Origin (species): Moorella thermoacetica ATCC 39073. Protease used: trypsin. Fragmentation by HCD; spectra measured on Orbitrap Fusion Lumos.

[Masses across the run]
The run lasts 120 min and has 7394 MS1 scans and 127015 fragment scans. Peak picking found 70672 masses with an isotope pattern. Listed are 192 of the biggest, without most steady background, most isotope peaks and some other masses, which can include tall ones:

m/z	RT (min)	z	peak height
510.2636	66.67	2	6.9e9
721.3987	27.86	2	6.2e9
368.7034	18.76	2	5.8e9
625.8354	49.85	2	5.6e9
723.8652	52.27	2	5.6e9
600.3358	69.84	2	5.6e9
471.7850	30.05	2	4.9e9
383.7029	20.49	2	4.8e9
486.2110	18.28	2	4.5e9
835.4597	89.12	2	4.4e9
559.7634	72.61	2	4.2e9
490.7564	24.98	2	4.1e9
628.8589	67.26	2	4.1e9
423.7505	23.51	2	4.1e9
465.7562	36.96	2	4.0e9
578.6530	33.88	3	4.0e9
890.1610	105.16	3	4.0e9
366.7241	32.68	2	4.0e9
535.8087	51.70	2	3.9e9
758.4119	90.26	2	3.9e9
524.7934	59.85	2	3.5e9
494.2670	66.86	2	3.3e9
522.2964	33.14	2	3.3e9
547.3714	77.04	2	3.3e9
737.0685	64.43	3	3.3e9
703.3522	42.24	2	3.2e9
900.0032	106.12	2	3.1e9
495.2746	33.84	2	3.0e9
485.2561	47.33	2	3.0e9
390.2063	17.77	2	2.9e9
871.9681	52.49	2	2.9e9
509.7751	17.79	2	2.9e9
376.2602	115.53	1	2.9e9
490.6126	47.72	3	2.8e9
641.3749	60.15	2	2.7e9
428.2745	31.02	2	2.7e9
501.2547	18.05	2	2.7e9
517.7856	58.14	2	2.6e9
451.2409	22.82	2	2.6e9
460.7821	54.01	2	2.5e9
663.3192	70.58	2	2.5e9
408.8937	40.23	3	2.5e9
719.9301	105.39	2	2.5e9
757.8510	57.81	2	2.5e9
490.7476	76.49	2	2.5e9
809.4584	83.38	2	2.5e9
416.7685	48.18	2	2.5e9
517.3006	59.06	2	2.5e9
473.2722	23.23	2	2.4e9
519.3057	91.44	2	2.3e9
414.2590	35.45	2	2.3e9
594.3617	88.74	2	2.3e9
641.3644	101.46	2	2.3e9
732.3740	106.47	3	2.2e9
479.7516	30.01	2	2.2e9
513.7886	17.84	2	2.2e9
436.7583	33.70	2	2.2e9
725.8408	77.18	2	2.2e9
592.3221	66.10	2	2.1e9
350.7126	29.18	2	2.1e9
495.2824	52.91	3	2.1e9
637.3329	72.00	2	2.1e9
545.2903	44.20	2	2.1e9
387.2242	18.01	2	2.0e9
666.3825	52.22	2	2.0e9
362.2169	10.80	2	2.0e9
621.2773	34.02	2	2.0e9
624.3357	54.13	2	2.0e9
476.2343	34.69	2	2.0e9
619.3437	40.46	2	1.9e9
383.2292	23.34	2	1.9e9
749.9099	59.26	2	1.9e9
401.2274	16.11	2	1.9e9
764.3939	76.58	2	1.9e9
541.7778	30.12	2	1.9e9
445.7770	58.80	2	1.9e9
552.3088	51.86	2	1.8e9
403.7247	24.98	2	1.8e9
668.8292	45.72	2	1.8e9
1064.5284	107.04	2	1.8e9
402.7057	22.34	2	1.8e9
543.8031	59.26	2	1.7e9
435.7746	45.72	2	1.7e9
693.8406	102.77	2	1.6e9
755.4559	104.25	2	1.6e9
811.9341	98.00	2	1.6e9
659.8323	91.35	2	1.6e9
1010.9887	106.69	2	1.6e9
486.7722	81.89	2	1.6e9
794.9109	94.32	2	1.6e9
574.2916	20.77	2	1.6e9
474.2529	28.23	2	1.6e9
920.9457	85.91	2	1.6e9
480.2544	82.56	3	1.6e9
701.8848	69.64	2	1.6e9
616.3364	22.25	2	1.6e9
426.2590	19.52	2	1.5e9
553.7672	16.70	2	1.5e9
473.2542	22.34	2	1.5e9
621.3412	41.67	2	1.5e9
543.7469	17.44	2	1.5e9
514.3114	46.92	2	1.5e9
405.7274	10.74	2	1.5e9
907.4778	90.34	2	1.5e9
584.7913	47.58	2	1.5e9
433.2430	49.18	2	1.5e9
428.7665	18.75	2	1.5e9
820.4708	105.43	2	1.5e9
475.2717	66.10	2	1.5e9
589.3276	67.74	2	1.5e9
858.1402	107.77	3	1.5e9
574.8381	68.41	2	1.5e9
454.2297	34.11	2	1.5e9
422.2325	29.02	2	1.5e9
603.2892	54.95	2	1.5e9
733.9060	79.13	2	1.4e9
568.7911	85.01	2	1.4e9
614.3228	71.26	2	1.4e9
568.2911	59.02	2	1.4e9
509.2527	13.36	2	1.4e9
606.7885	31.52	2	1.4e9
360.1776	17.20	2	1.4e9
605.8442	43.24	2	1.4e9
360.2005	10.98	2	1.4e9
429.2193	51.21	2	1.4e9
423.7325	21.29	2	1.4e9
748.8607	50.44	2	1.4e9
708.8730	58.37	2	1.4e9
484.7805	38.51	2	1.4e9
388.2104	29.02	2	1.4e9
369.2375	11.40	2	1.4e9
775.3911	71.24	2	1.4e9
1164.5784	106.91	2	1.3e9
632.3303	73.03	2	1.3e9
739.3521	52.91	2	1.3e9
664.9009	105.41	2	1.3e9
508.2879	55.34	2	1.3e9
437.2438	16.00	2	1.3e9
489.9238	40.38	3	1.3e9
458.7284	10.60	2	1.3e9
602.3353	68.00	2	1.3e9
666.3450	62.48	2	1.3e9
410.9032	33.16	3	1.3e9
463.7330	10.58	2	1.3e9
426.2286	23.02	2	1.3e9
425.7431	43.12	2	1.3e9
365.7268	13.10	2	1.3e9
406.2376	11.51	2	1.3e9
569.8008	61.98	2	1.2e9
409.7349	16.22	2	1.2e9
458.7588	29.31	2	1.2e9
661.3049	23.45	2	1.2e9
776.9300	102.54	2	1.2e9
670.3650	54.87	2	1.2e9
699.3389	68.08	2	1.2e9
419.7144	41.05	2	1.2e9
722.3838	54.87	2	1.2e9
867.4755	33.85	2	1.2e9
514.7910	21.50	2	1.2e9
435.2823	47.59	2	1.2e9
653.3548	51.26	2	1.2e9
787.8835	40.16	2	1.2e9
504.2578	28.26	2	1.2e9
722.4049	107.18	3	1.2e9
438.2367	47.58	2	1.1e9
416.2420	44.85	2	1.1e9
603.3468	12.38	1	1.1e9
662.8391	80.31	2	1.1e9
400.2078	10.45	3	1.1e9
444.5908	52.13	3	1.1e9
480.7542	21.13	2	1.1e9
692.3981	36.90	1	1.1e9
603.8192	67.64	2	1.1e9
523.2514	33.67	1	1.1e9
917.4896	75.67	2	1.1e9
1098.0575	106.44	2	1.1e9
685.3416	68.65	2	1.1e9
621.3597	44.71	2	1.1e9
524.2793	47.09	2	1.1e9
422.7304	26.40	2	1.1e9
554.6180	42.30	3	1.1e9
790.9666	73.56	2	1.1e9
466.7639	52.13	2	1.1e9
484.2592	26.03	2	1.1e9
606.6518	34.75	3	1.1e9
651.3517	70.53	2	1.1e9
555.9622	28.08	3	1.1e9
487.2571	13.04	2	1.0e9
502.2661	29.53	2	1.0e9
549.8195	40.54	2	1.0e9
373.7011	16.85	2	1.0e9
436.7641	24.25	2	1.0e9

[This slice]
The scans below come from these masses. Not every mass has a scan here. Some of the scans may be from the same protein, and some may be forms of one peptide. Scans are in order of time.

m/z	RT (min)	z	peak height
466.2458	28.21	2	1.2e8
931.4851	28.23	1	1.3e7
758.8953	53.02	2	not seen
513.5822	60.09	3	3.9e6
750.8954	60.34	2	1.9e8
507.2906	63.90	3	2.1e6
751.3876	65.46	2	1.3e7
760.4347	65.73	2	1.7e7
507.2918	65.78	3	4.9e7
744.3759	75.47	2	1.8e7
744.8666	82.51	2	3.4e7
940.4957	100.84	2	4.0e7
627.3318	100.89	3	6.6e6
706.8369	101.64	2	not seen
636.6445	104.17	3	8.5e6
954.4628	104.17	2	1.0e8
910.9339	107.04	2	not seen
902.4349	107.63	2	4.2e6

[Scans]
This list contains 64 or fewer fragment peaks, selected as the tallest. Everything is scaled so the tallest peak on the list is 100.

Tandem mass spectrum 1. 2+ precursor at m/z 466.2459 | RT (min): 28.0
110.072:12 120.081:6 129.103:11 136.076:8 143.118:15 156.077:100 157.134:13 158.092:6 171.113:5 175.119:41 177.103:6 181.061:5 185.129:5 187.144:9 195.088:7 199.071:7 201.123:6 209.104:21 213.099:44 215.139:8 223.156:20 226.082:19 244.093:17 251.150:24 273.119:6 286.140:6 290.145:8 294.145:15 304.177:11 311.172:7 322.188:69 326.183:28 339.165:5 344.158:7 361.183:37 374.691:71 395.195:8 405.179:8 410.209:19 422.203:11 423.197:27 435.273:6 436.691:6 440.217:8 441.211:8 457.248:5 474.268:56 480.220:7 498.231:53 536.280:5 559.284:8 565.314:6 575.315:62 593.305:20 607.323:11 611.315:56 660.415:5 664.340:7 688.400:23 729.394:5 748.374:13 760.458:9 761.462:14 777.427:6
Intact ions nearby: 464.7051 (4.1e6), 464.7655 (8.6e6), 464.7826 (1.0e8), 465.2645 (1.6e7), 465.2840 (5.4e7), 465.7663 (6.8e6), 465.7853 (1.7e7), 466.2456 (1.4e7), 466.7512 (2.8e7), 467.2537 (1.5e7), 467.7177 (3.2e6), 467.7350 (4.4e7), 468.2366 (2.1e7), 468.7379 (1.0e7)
Potential peptides: {"ENLTLADR": "almost certain, 99%"}
Peaks accounted for: 158.092 -> y1-NH3, 175.119 -> y1, 226.082 -> b2-H2O, 244.093 -> b2, 273.119 -> y2-NH3, 290.145 -> y2, 339.165 -> b3-H2O, 344.158 -> y3-NH3, 361.183 -> y3, 440.217 -> b4-H2O, 474.268 -> y4, 575.315 -> y5, 688.400 -> y6

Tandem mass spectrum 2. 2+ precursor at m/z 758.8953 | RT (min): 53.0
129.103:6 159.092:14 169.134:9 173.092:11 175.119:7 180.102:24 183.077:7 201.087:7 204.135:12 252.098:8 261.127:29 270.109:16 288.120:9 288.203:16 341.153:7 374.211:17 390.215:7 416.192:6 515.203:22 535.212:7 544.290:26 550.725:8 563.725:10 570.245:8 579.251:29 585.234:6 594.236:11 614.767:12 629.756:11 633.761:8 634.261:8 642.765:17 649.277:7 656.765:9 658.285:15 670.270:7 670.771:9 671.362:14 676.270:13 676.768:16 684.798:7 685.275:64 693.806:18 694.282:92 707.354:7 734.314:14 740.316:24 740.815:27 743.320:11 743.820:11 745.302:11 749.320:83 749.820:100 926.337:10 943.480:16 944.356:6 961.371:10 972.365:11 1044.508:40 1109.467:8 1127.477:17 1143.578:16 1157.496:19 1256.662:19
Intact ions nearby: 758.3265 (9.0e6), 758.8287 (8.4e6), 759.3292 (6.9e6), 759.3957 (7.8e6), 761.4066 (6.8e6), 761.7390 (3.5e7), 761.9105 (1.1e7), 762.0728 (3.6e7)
Potential peptides: {"LM[Oxidation]LVTGNTPGNDLR": "highly likely, 90%"}
Peaks accounted for: 175.119 -> y1, 261.127 -> b2, 288.203 -> y2, 374.211 -> b3, 1044.508 -> y10, 1143.578 -> y11, 1256.662 -> y12

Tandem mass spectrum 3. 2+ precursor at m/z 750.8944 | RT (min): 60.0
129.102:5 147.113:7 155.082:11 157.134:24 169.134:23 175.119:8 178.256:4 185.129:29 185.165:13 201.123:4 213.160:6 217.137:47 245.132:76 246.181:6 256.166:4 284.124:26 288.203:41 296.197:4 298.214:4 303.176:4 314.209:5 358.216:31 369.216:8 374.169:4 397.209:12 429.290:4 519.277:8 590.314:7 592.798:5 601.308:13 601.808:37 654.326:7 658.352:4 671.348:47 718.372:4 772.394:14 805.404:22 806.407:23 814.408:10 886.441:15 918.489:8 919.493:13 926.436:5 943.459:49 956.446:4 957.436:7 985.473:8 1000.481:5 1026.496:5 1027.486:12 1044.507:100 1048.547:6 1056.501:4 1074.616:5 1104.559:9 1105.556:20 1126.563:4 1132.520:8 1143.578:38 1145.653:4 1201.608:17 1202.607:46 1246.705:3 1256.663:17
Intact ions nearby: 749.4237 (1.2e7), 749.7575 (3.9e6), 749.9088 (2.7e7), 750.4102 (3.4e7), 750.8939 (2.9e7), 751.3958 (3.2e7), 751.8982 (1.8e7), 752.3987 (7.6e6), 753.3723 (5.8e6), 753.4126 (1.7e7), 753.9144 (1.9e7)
Relative to scan 2, this peptide measures about 16.00 Da lighter. Recurring here: that scan's y1, y2, y10, y11 and y12. Shifted by that mass: that scan's b2 to 245.132, b3 to 358.216.
Potential peptides: {"LMLVTGNTPGNDLR": "almost certain, 99%"}
Peaks accounted for: 155.082 -> int(PG), 175.119 -> y1, 185.165 -> int(LV-CO), 201.123 -> int(VT), 213.160 -> int(LV), 217.137 -> a2, 245.132 -> b2, 288.203 -> y2, 296.197 -> int(LVT-H2O), 314.209 -> int(LVT), 358.216 -> b3, 374.169 -> int(TGNT), 654.326 -> y6-NH3, 671.348 -> y6, 772.394 -> y7, 886.441 -> y8, 926.436 -> y9-NH3, 943.459 -> y9, 1026.496 -> y10-H2O, 1027.486 -> y10-NH3, 1044.507 -> y10, 1143.578 -> y11, 1256.663 -> y12
Further peaks fit a co-eluting peptide: ALLPGEISQASGEVK, charge 2, m/z 749.91; its peaks: 147.113 -> y1, 185.129 -> b2, 246.181 -> y2, 298.214 -> b3, 519.277 -> y5, 590.314 -> y6, 718.372 -> y7, 805.404 -> y8, 918.489 -> y9, 1104.559 -> y11, 1201.608 -> y12

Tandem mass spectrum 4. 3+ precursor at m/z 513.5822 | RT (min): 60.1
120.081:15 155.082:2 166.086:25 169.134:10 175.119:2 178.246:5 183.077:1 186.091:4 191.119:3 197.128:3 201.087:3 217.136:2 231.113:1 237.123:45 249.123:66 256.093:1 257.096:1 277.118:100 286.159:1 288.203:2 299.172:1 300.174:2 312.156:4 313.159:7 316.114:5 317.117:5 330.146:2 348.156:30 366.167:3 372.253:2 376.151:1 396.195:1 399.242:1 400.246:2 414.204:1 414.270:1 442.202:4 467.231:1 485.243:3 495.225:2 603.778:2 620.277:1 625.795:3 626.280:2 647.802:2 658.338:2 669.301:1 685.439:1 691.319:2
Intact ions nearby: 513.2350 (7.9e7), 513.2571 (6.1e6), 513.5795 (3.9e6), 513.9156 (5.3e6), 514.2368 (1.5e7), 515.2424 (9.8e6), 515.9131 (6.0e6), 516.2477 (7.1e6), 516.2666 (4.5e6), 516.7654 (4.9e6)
Potential peptides: no peptide assigned

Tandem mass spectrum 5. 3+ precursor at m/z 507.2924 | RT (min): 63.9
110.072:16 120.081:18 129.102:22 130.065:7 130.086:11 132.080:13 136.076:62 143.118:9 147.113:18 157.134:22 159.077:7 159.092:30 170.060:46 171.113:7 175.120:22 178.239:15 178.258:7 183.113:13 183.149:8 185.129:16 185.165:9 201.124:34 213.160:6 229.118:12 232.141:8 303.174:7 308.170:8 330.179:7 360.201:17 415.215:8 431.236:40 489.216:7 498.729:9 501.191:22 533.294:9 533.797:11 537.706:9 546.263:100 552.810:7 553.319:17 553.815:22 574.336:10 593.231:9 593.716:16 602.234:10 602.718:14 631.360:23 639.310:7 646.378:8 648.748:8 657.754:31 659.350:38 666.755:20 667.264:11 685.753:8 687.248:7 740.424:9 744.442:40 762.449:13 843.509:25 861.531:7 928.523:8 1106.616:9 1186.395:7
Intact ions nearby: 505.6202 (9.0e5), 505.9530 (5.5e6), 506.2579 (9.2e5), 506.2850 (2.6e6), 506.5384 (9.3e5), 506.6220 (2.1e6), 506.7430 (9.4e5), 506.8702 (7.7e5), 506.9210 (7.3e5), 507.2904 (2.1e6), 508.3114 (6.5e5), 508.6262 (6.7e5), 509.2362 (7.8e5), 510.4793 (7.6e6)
Potential peptides: {"EVLIHGLVLDAQGR": "almost certain, 99%"}
Peaks accounted for: 110.072 -> H immonium, 143.118 -> int(GL-CO), 171.113 -> int(GL), 175.120 -> y1, 185.165 -> int(VL-CO), 201.124 -> a2, 213.160 -> int(VL), 229.118 -> b2, 232.141 -> y2, 308.170 -> int(IHG), 330.179 -> y6++, 360.201 -> y3, 431.236 -> y4, 533.294 -> y10++, 533.797 -> y10++ M+1, 546.263 -> y5, 574.336 -> b5-H2O, 631.360 -> b6-H2O, 646.378 -> y12++, 659.350 -> y6, 744.442 -> b7-H2O, 762.449 -> b7, 843.509 -> b8-H2O, 928.523 -> y9

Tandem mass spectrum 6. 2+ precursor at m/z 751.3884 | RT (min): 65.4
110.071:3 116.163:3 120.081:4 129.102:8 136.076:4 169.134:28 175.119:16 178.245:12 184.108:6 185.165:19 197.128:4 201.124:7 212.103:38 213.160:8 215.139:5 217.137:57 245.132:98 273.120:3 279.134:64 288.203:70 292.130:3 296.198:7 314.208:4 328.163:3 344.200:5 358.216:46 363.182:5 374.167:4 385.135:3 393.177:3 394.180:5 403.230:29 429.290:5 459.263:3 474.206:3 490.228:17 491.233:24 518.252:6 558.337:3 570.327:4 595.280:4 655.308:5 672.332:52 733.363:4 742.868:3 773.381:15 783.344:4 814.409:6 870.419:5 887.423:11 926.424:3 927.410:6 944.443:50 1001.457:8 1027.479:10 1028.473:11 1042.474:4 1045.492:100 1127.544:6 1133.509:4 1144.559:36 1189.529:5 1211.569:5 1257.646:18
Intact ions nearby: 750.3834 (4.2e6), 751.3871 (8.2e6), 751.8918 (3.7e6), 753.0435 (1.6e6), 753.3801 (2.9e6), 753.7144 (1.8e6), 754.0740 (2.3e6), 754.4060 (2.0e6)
Relative to scan 3, the neutral mass is about 0.99 Da heavier. The peaks in common include that scan's b2, b3, y1 and y2. Shifted by that mass: scan 3's y6 to 672.332, y7 to 773.381, y8 to 887.423, y9 to 944.443, y10 to 1045.492.
Potential peptides: {"LMLVTGNTPGN[Deamidated]DLR": "almost certain, 98%"}
Peaks accounted for: 175.119 -> y1, 185.165 -> int(LV-CO), 201.124 -> int(VT), 213.160 -> int(LV), 217.137 -> a2, 245.132 -> b2, 273.120 -> int(TGN), 288.203 -> y2, 296.198 -> int(LVT-H2O), 314.208 -> int(LVT), 344.200 -> int(MLV), 358.216 -> b3, 374.167 -> int(TGNT), 385.135 -> int(PGN[Deamidated]D), 403.230 -> y3, 518.252 -> y4, 558.337 -> b5, 655.308 -> y6-NH3, 672.332 -> y6, 742.868 -> precursor-NH3++, 773.381 -> y7, 887.423 -> y8, 927.410 -> y9-NH3, 944.443 -> y9, 1027.479 -> y10-H2O, 1028.473 -> y10-NH3, 1045.492 -> y10, 1127.544 -> y11-NH3, 1144.559 -> y11, 1257.646 -> y12

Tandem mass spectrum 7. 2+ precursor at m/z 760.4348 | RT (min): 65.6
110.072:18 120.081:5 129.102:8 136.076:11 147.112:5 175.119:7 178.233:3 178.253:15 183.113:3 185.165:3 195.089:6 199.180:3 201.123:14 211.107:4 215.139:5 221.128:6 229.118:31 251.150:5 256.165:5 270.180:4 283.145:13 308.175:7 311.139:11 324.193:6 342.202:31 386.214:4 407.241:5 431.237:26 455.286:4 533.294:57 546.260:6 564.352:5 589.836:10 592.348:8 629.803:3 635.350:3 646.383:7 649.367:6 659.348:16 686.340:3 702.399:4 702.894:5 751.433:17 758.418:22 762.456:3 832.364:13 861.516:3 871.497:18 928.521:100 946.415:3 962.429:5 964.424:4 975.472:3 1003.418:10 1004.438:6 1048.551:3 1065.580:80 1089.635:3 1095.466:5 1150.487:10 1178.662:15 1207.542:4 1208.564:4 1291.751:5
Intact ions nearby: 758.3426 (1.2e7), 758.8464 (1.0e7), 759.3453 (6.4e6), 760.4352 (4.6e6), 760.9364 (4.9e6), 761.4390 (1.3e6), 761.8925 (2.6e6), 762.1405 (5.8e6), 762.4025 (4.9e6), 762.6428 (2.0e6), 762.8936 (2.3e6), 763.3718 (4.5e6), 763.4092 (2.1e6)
Same neutral mass as scan 5, in a different charge state, but 2 min later. Shared peaks include scan 5's b7, y1, y4, y5, y6, y9, y10++ and y12++.
Potential peptides: {"EVLIHGLVLDAQGR": "almost certain, 99%"}
Peaks accounted for: 110.072 -> H immonium, 175.119 -> y1, 195.089 -> int(HG), 201.123 -> a2, 211.107 -> b2-H2O, 229.118 -> b2, 251.150 -> int(IH), 270.180 -> int(GLV), 324.193 -> b3-H2O, 342.202 -> b3, 407.241 -> int(HGLV), 431.237 -> y4, 455.286 -> b4, 533.294 -> y10++, 546.260 -> y5, 564.352 -> a5, 589.836 -> y11++, 592.348 -> b5, 646.383 -> y12++, 649.367 -> b6, 659.348 -> y6, 751.433 -> precursor-H2O++, 758.418 -> y7, 762.456 -> b7, 861.516 -> b8, 871.497 -> y8, 928.521 -> y9, 1048.551 -> y10-NH3, 1065.580 -> y10, 1089.635 -> b10, 1178.662 -> y11, 1291.751 -> y12

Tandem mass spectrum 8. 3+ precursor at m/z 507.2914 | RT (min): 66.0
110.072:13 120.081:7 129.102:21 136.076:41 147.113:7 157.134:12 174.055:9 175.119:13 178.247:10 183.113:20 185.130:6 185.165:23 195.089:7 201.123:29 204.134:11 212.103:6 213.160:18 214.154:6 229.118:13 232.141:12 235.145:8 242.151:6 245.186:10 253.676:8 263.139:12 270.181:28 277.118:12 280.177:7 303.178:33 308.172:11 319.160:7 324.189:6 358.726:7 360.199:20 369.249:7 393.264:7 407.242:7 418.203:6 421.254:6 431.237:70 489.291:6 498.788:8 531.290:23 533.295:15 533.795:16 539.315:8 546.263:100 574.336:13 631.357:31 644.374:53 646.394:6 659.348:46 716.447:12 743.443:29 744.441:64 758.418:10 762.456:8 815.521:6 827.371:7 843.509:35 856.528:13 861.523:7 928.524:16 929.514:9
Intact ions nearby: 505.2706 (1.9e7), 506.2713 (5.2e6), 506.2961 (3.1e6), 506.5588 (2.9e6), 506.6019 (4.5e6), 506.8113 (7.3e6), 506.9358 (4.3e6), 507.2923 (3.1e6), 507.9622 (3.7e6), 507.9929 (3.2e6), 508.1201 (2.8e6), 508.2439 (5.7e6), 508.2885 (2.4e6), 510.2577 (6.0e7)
The same neutral mass as scan 7, in a different charge state and at about the same time. Recurring here: that scan's b8, y1, y4, y5, y6, y7, y9 and y10++.
Potential peptides: {"EVLIHGLVLDAQGR": "almost certain, 99%"}
Peaks accounted for: 110.072 -> H immonium, 175.119 -> y1, 185.165 -> int(VL-CO), 195.089 -> int(HG), 201.123 -> a2, 213.160 -> int(VL), 229.118 -> b2, 232.141 -> y2, 308.172 -> int(IHG), 324.189 -> b3-H2O, 360.199 -> y3, 407.242 -> int(HGLV), 421.254 -> int(LIHG), 431.237 -> y4, 533.295 -> y10++, 533.795 -> y10++ M+1, 546.263 -> y5, 574.336 -> b5-H2O, 631.357 -> b6-H2O, 659.348 -> y6, 744.441 -> b7-H2O, 758.418 -> y7, 762.456 -> b7, 843.509 -> b8-H2O, 861.523 -> b8, 928.524 -> y9
Further peaks fit a co-eluting peptide: GVLVILDQR, charge 2, m/z 506.81; its peaks: 270.181 -> b3, 303.178 -> y2, 369.249 -> b4, 418.203 -> y3, 531.290 -> y4, 644.374 -> y5, 743.443 -> y6, 856.528 -> y7

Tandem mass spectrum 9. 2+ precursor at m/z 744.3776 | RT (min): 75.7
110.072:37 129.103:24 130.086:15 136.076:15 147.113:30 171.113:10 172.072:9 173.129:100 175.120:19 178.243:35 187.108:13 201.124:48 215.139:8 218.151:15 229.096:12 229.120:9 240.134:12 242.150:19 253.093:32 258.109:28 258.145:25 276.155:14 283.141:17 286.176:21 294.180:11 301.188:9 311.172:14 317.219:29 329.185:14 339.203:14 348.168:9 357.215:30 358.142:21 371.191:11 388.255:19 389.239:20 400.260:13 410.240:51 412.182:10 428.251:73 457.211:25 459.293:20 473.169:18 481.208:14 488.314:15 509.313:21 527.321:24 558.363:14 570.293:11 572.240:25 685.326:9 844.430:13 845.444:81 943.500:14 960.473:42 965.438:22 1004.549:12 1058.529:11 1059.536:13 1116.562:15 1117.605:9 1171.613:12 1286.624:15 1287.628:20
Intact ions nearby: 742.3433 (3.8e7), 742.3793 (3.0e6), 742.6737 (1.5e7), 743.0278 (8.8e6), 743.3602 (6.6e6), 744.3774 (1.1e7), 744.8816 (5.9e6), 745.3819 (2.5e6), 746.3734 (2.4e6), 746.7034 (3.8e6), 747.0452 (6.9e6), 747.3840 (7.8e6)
Potential peptides: {"SLGNGVDPMEVIEK": "almost certain, 99%"}
Peaks accounted for: 129.103 -> y1-H2O, 130.086 -> y1-NH3, 147.113 -> y1, 173.129 -> a2, 201.124 -> b2, 240.134 -> b3-H2O, 258.145 -> b3, 276.155 -> y2, 358.142 -> int(PME), 389.239 -> y3, 412.182 -> b5-NH3, 457.211 -> int(PMEV), 473.169 -> int(DPME), 570.293 -> int(PMEVI), 845.444 -> y7, 960.473 -> y8, 1059.536 -> y9, 1116.562 -> y10, 1287.628 -> y12

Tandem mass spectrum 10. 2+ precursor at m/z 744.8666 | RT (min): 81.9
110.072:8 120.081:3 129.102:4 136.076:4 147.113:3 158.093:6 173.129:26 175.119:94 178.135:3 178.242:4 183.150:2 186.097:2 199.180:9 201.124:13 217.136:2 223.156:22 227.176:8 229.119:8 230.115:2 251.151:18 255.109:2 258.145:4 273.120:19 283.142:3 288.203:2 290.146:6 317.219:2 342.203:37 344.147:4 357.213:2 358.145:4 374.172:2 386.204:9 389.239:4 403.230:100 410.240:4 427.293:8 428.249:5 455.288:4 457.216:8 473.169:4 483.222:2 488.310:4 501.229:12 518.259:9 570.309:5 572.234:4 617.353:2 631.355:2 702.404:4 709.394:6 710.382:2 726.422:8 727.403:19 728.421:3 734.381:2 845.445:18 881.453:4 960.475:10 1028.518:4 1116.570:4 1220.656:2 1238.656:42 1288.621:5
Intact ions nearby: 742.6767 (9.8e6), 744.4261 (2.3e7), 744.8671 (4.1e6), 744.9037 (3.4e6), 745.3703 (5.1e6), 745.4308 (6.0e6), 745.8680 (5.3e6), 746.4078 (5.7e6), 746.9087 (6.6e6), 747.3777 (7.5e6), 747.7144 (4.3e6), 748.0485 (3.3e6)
Compared with scan 9, this peptide measures about 0.98 Da heavier. Shared peaks include that scan's b2, b3, y1, y3, y7, y8 and y10. Shifted by that mass: scan 9's y12 to 1288.621.
Potential peptides: {"SLGN[Deamidated]GVDPMEVIEK": "highly likely, 90%"}
Peaks accounted for: 129.102 -> y1-H2O, 147.113 -> y1, 173.129 -> a2, 201.124 -> b2, 258.145 -> b3, 389.239 -> y3, 488.310 -> y4, 617.353 -> y5, 845.445 -> y7, 960.475 -> y8, 1116.570 -> y10, 1288.621 -> y12

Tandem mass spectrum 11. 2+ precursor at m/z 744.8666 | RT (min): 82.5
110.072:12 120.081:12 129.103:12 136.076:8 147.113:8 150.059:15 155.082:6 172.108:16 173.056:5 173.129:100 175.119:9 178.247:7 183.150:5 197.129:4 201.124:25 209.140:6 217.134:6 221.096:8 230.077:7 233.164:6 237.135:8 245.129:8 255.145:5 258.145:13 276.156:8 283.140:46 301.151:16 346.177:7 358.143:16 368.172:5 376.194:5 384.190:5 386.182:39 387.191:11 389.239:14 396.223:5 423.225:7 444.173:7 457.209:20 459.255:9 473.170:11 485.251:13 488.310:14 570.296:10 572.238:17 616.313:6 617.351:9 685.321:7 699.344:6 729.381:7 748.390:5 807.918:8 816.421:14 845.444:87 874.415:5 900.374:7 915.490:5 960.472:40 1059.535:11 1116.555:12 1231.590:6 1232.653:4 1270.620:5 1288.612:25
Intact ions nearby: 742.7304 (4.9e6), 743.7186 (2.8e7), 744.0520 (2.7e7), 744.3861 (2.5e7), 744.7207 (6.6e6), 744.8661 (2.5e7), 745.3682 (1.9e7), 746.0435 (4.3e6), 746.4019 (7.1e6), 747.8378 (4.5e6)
The same precursor as scan 10. Recurring here: that scan's y1, y3, y4, y5, y7, y8, y10 and y12.
Potential peptides: {"SLGN[Deamidated]GVDPMEVIEK": "almost certain, 99%"}
Peaks accounted for: 129.103 -> y1-H2O, 147.113 -> y1, 173.056 -> int(GN[Deamidated]), 173.129 -> a2, 201.124 -> b2, 230.077 -> int(GN[Deamidated]G), 258.145 -> b3, 276.156 -> y2, 358.143 -> int(PME), 389.239 -> y3, 423.225 -> y7++, 457.209 -> int(PMEV), 473.170 -> int(DPME), 488.310 -> y4, 570.296 -> int(PMEVI), 617.351 -> y5, 748.390 -> y6, 845.444 -> y7, 960.472 -> y8, 1059.535 -> y9, 1116.555 -> y10, 1231.590 -> y11, 1288.612 -> y12

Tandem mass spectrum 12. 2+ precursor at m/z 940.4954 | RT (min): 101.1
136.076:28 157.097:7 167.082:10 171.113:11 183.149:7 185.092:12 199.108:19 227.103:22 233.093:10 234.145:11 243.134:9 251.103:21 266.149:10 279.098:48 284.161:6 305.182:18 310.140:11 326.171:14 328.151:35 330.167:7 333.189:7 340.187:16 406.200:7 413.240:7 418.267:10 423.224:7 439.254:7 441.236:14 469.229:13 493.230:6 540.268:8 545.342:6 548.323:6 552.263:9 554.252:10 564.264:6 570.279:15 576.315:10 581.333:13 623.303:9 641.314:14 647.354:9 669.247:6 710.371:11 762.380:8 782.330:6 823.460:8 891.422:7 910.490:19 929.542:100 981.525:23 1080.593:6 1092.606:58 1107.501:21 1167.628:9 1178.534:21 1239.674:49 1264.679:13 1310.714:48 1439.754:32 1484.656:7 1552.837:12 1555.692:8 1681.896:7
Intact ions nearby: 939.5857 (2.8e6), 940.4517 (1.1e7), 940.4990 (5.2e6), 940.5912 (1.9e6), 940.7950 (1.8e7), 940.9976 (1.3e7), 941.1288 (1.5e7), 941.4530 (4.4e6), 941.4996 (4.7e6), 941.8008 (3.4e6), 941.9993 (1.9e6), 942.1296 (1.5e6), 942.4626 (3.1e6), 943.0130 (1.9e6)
Potential peptides: {"TPELEAFYPTSVLVTGR": "almost certain, 99%"}
Peaks accounted for: 136.076 -> Y immonium, 171.113 -> a2, 199.108 -> b2, 227.103 -> int(PE), 243.134 -> int(EL), 310.140 -> b3-H2O, 328.151 -> b3, 333.189 -> y3, 340.187 -> int(PEL), 413.240 -> a4, 423.224 -> b4-H2O, 441.236 -> b4, 469.229 -> int(PELE), 540.268 -> int(PELEA), 545.342 -> y5, 552.263 -> b5-H2O, 570.279 -> b5, 623.303 -> b6-H2O, 641.314 -> b6, 929.542 -> y9, 1092.606 -> y10, 1239.674 -> y11, 1310.714 -> y12, 1439.754 -> y13, 1552.837 -> y14, 1681.896 -> y15
Further peaks fit a co-eluting peptide: YDVPIDLHADETDAPSVASLEYIASK, charge 3, m/z 940.46; its peaks: 234.145 -> y2, 279.098 -> b2, 305.182 -> y3, 418.267 -> y4, 581.333 -> y5, 710.371 -> y6, 823.460 -> y7, 910.490 -> y8, 981.525 -> y9, 1080.593 -> y10, 1167.628 -> y11, 1264.679 -> y12, 1484.656 -> b13, 1555.692 -> b14

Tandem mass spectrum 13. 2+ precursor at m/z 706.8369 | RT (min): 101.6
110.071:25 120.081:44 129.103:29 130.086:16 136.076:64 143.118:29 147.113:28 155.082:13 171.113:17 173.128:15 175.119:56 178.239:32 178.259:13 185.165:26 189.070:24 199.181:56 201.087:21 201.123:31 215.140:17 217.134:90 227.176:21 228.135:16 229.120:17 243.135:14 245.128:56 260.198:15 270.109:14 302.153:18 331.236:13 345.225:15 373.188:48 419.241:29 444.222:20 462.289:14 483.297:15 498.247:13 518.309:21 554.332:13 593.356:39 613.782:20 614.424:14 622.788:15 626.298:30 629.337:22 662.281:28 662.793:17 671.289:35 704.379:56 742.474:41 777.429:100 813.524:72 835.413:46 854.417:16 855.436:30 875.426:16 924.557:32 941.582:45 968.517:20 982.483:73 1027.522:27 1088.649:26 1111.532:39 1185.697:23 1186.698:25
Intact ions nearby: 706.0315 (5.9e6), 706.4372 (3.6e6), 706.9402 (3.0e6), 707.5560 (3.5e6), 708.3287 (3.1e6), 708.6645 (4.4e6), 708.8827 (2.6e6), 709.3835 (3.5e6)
Potential peptides: {"MGLEFMGEVPFR": "almost certain, 99%"}
Peaks accounted for: 120.081 -> F immonium, 175.119 -> y1, 189.070 -> b2, 302.153 -> b3, 419.241 -> y3, 518.309 -> y4, 629.337 -> y5-H2O, 704.379 -> y6, 835.413 -> y7, 982.483 -> y8, 1111.532 -> y9

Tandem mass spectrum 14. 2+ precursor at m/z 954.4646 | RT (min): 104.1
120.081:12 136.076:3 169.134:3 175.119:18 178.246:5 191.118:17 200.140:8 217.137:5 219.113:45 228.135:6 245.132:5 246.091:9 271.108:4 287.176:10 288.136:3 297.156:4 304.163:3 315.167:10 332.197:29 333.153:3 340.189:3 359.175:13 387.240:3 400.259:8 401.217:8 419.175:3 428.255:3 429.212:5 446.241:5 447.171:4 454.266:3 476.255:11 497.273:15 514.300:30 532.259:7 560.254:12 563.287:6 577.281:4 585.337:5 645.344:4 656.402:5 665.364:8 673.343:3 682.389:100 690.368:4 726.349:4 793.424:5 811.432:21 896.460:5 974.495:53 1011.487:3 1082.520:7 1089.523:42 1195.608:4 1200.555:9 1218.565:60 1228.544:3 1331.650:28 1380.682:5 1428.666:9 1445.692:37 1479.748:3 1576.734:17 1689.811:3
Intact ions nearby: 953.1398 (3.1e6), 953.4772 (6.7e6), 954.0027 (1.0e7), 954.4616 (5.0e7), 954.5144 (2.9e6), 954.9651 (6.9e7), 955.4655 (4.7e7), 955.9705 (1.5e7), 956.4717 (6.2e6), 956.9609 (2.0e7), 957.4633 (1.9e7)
Potential peptides: {"FALMNLEDYEPAPLER": "almost certain, 99%"}
Peaks accounted for: 120.081 -> F immonium, 136.076 -> Y immonium, 175.119 -> y1, 191.118 -> a2, 200.140 -> int(NL-CO), 217.137 -> int(LM-CO), 219.113 -> b2, 228.135 -> int(NL), 245.132 -> int(LM), 246.091 -> int(MN), 304.163 -> y2, 332.197 -> b3, 340.189 -> int(PLE), 359.175 -> int(LMN), 497.273 -> y4-NH3, 514.300 -> y4, 560.254 -> b5-NH3, 577.281 -> b5, 585.337 -> y5, 665.364 -> y6-NH3, 673.343 -> b6-NH3, 682.389 -> y6, 690.368 -> b6, 793.424 -> y7-H2O, 811.432 -> y7, 974.495 -> y8, 1089.523 -> y9, 1200.555 -> y10-H2O, 1218.565 -> y10, 1331.650 -> y11, 1428.666 -> y12-NH3, 1445.692 -> y12, 1576.734 -> y13, 1689.811 -> y14

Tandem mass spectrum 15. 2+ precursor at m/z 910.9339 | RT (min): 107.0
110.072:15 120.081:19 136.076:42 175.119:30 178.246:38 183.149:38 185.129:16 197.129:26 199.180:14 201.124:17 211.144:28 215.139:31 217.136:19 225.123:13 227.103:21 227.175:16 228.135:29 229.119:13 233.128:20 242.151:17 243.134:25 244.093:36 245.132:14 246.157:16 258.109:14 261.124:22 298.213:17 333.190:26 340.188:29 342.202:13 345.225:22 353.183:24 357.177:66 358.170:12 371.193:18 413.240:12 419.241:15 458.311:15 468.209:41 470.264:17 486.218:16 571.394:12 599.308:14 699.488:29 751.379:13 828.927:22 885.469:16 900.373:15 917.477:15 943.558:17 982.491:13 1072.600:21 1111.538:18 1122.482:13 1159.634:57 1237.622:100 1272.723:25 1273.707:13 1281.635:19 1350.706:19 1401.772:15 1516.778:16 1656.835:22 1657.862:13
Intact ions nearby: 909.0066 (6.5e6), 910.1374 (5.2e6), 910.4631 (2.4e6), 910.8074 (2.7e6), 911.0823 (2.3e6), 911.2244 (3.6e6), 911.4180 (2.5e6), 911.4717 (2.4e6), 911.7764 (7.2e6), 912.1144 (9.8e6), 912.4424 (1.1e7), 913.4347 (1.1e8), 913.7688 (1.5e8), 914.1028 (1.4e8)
Potential peptides: {"MLFM[Oxidation]GLEFMGEVPFR at M+1": "more likely than not, 65%"}
Peaks accounted for: 120.081 -> F immonium, 175.119 -> y1, 217.136 -> a2, 245.132 -> b2, 419.241 -> y3, 982.491 -> y8, 1111.538 -> y9, 1281.635 -> y11

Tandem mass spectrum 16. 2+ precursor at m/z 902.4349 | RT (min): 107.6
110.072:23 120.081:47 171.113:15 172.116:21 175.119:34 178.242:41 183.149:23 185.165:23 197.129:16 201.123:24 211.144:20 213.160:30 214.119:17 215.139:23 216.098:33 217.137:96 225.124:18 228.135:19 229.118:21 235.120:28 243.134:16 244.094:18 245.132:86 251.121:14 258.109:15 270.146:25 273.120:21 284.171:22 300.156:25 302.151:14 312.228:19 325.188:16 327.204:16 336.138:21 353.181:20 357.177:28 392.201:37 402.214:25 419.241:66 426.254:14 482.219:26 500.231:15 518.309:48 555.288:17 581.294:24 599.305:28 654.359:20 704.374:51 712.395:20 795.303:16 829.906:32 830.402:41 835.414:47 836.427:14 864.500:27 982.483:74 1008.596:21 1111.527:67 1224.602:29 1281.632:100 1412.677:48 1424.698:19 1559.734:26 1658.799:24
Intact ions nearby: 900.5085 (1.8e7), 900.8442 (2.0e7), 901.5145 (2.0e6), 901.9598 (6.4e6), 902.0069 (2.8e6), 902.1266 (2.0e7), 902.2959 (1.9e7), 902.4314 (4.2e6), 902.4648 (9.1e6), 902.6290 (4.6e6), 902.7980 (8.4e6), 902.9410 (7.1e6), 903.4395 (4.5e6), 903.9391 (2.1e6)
Against scan 13, this peptide measures about 391.20 Da heavier. Recurring here: scan 13's y1, y3, y4, y6, y7, y8 and y9.
Potential peptides: {"MLFMGLEFMGEVPFR": "almost certain, 99%"}
Peaks accounted for: 120.081 -> F immonium, 171.113 -> int(GL), 175.119 -> y1, 197.129 -> int(VP), 201.123 -> int(EV-CO), 215.139 -> int(LE-CO), 217.137 -> a2, 225.124 -> int(LE-H2O), 229.118 -> int(EV), 243.134 -> int(LE), 245.132 -> b2, 300.156 -> int(GLE), 302.151 -> int(MGL), 336.138 -> int(FMG), 392.201 -> b3, 402.214 -> y3-NH3, 419.241 -> y3, 518.309 -> y4, 704.374 -> y6, 835.414 -> y7, 982.483 -> y8, 1111.527 -> y9, 1224.602 -> y10, 1281.632 -> y11, 1412.677 -> y12, 1559.734 -> y13

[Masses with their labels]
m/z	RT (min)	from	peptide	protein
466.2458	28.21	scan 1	ENLTLADR	valS
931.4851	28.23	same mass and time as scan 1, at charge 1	ENLTLADR	valS
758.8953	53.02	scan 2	LM[Oxidation]LVTGNTPGNDLR	valS
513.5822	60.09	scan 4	no label	-
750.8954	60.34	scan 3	LMLVTGNTPGNDLR	valS
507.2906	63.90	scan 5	EVLIHGLVLDAQGR	valS
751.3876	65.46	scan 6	LMLVTGNTPGN[Deamidated]DLR	valS
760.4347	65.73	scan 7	EVLIHGLVLDAQGR	valS
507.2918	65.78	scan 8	EVLIHGLVLDAQGR	valS
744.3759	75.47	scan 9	SLGNGVDPMEVIEK	valS
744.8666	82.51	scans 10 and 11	SLGN[Deamidated]GVDPMEVIEK	valS
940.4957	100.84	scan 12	TPELEAFYPTSVLVTGR	valS
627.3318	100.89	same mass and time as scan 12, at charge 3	TPELEAFYPTSVLVTGR	valS
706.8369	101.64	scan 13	MGLEFMGEVPFR	valS
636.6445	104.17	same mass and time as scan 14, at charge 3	FALMNLEDYEPAPLER	valS
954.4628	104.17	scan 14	FALMNLEDYEPAPLER	valS
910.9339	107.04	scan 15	MLFM[Oxidation]GLEFMGEVPFR at M+1 (uncertain)	valS, if the peptide is right
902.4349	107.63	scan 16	MLFMGLEFMGEVPFR	valS

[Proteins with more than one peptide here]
- Scans 1, 2, 3, 5, 6, 7, 8, 9, 10, 11, 12, 13, 14 and 16: 8 peptides of Valine--tRNA ligase (valS, Q2RL27). These scans cover residues 470-486, 496-524, 529-542, 550-563 and 585-608 of its 880 residues. Scan 15 may belong here too.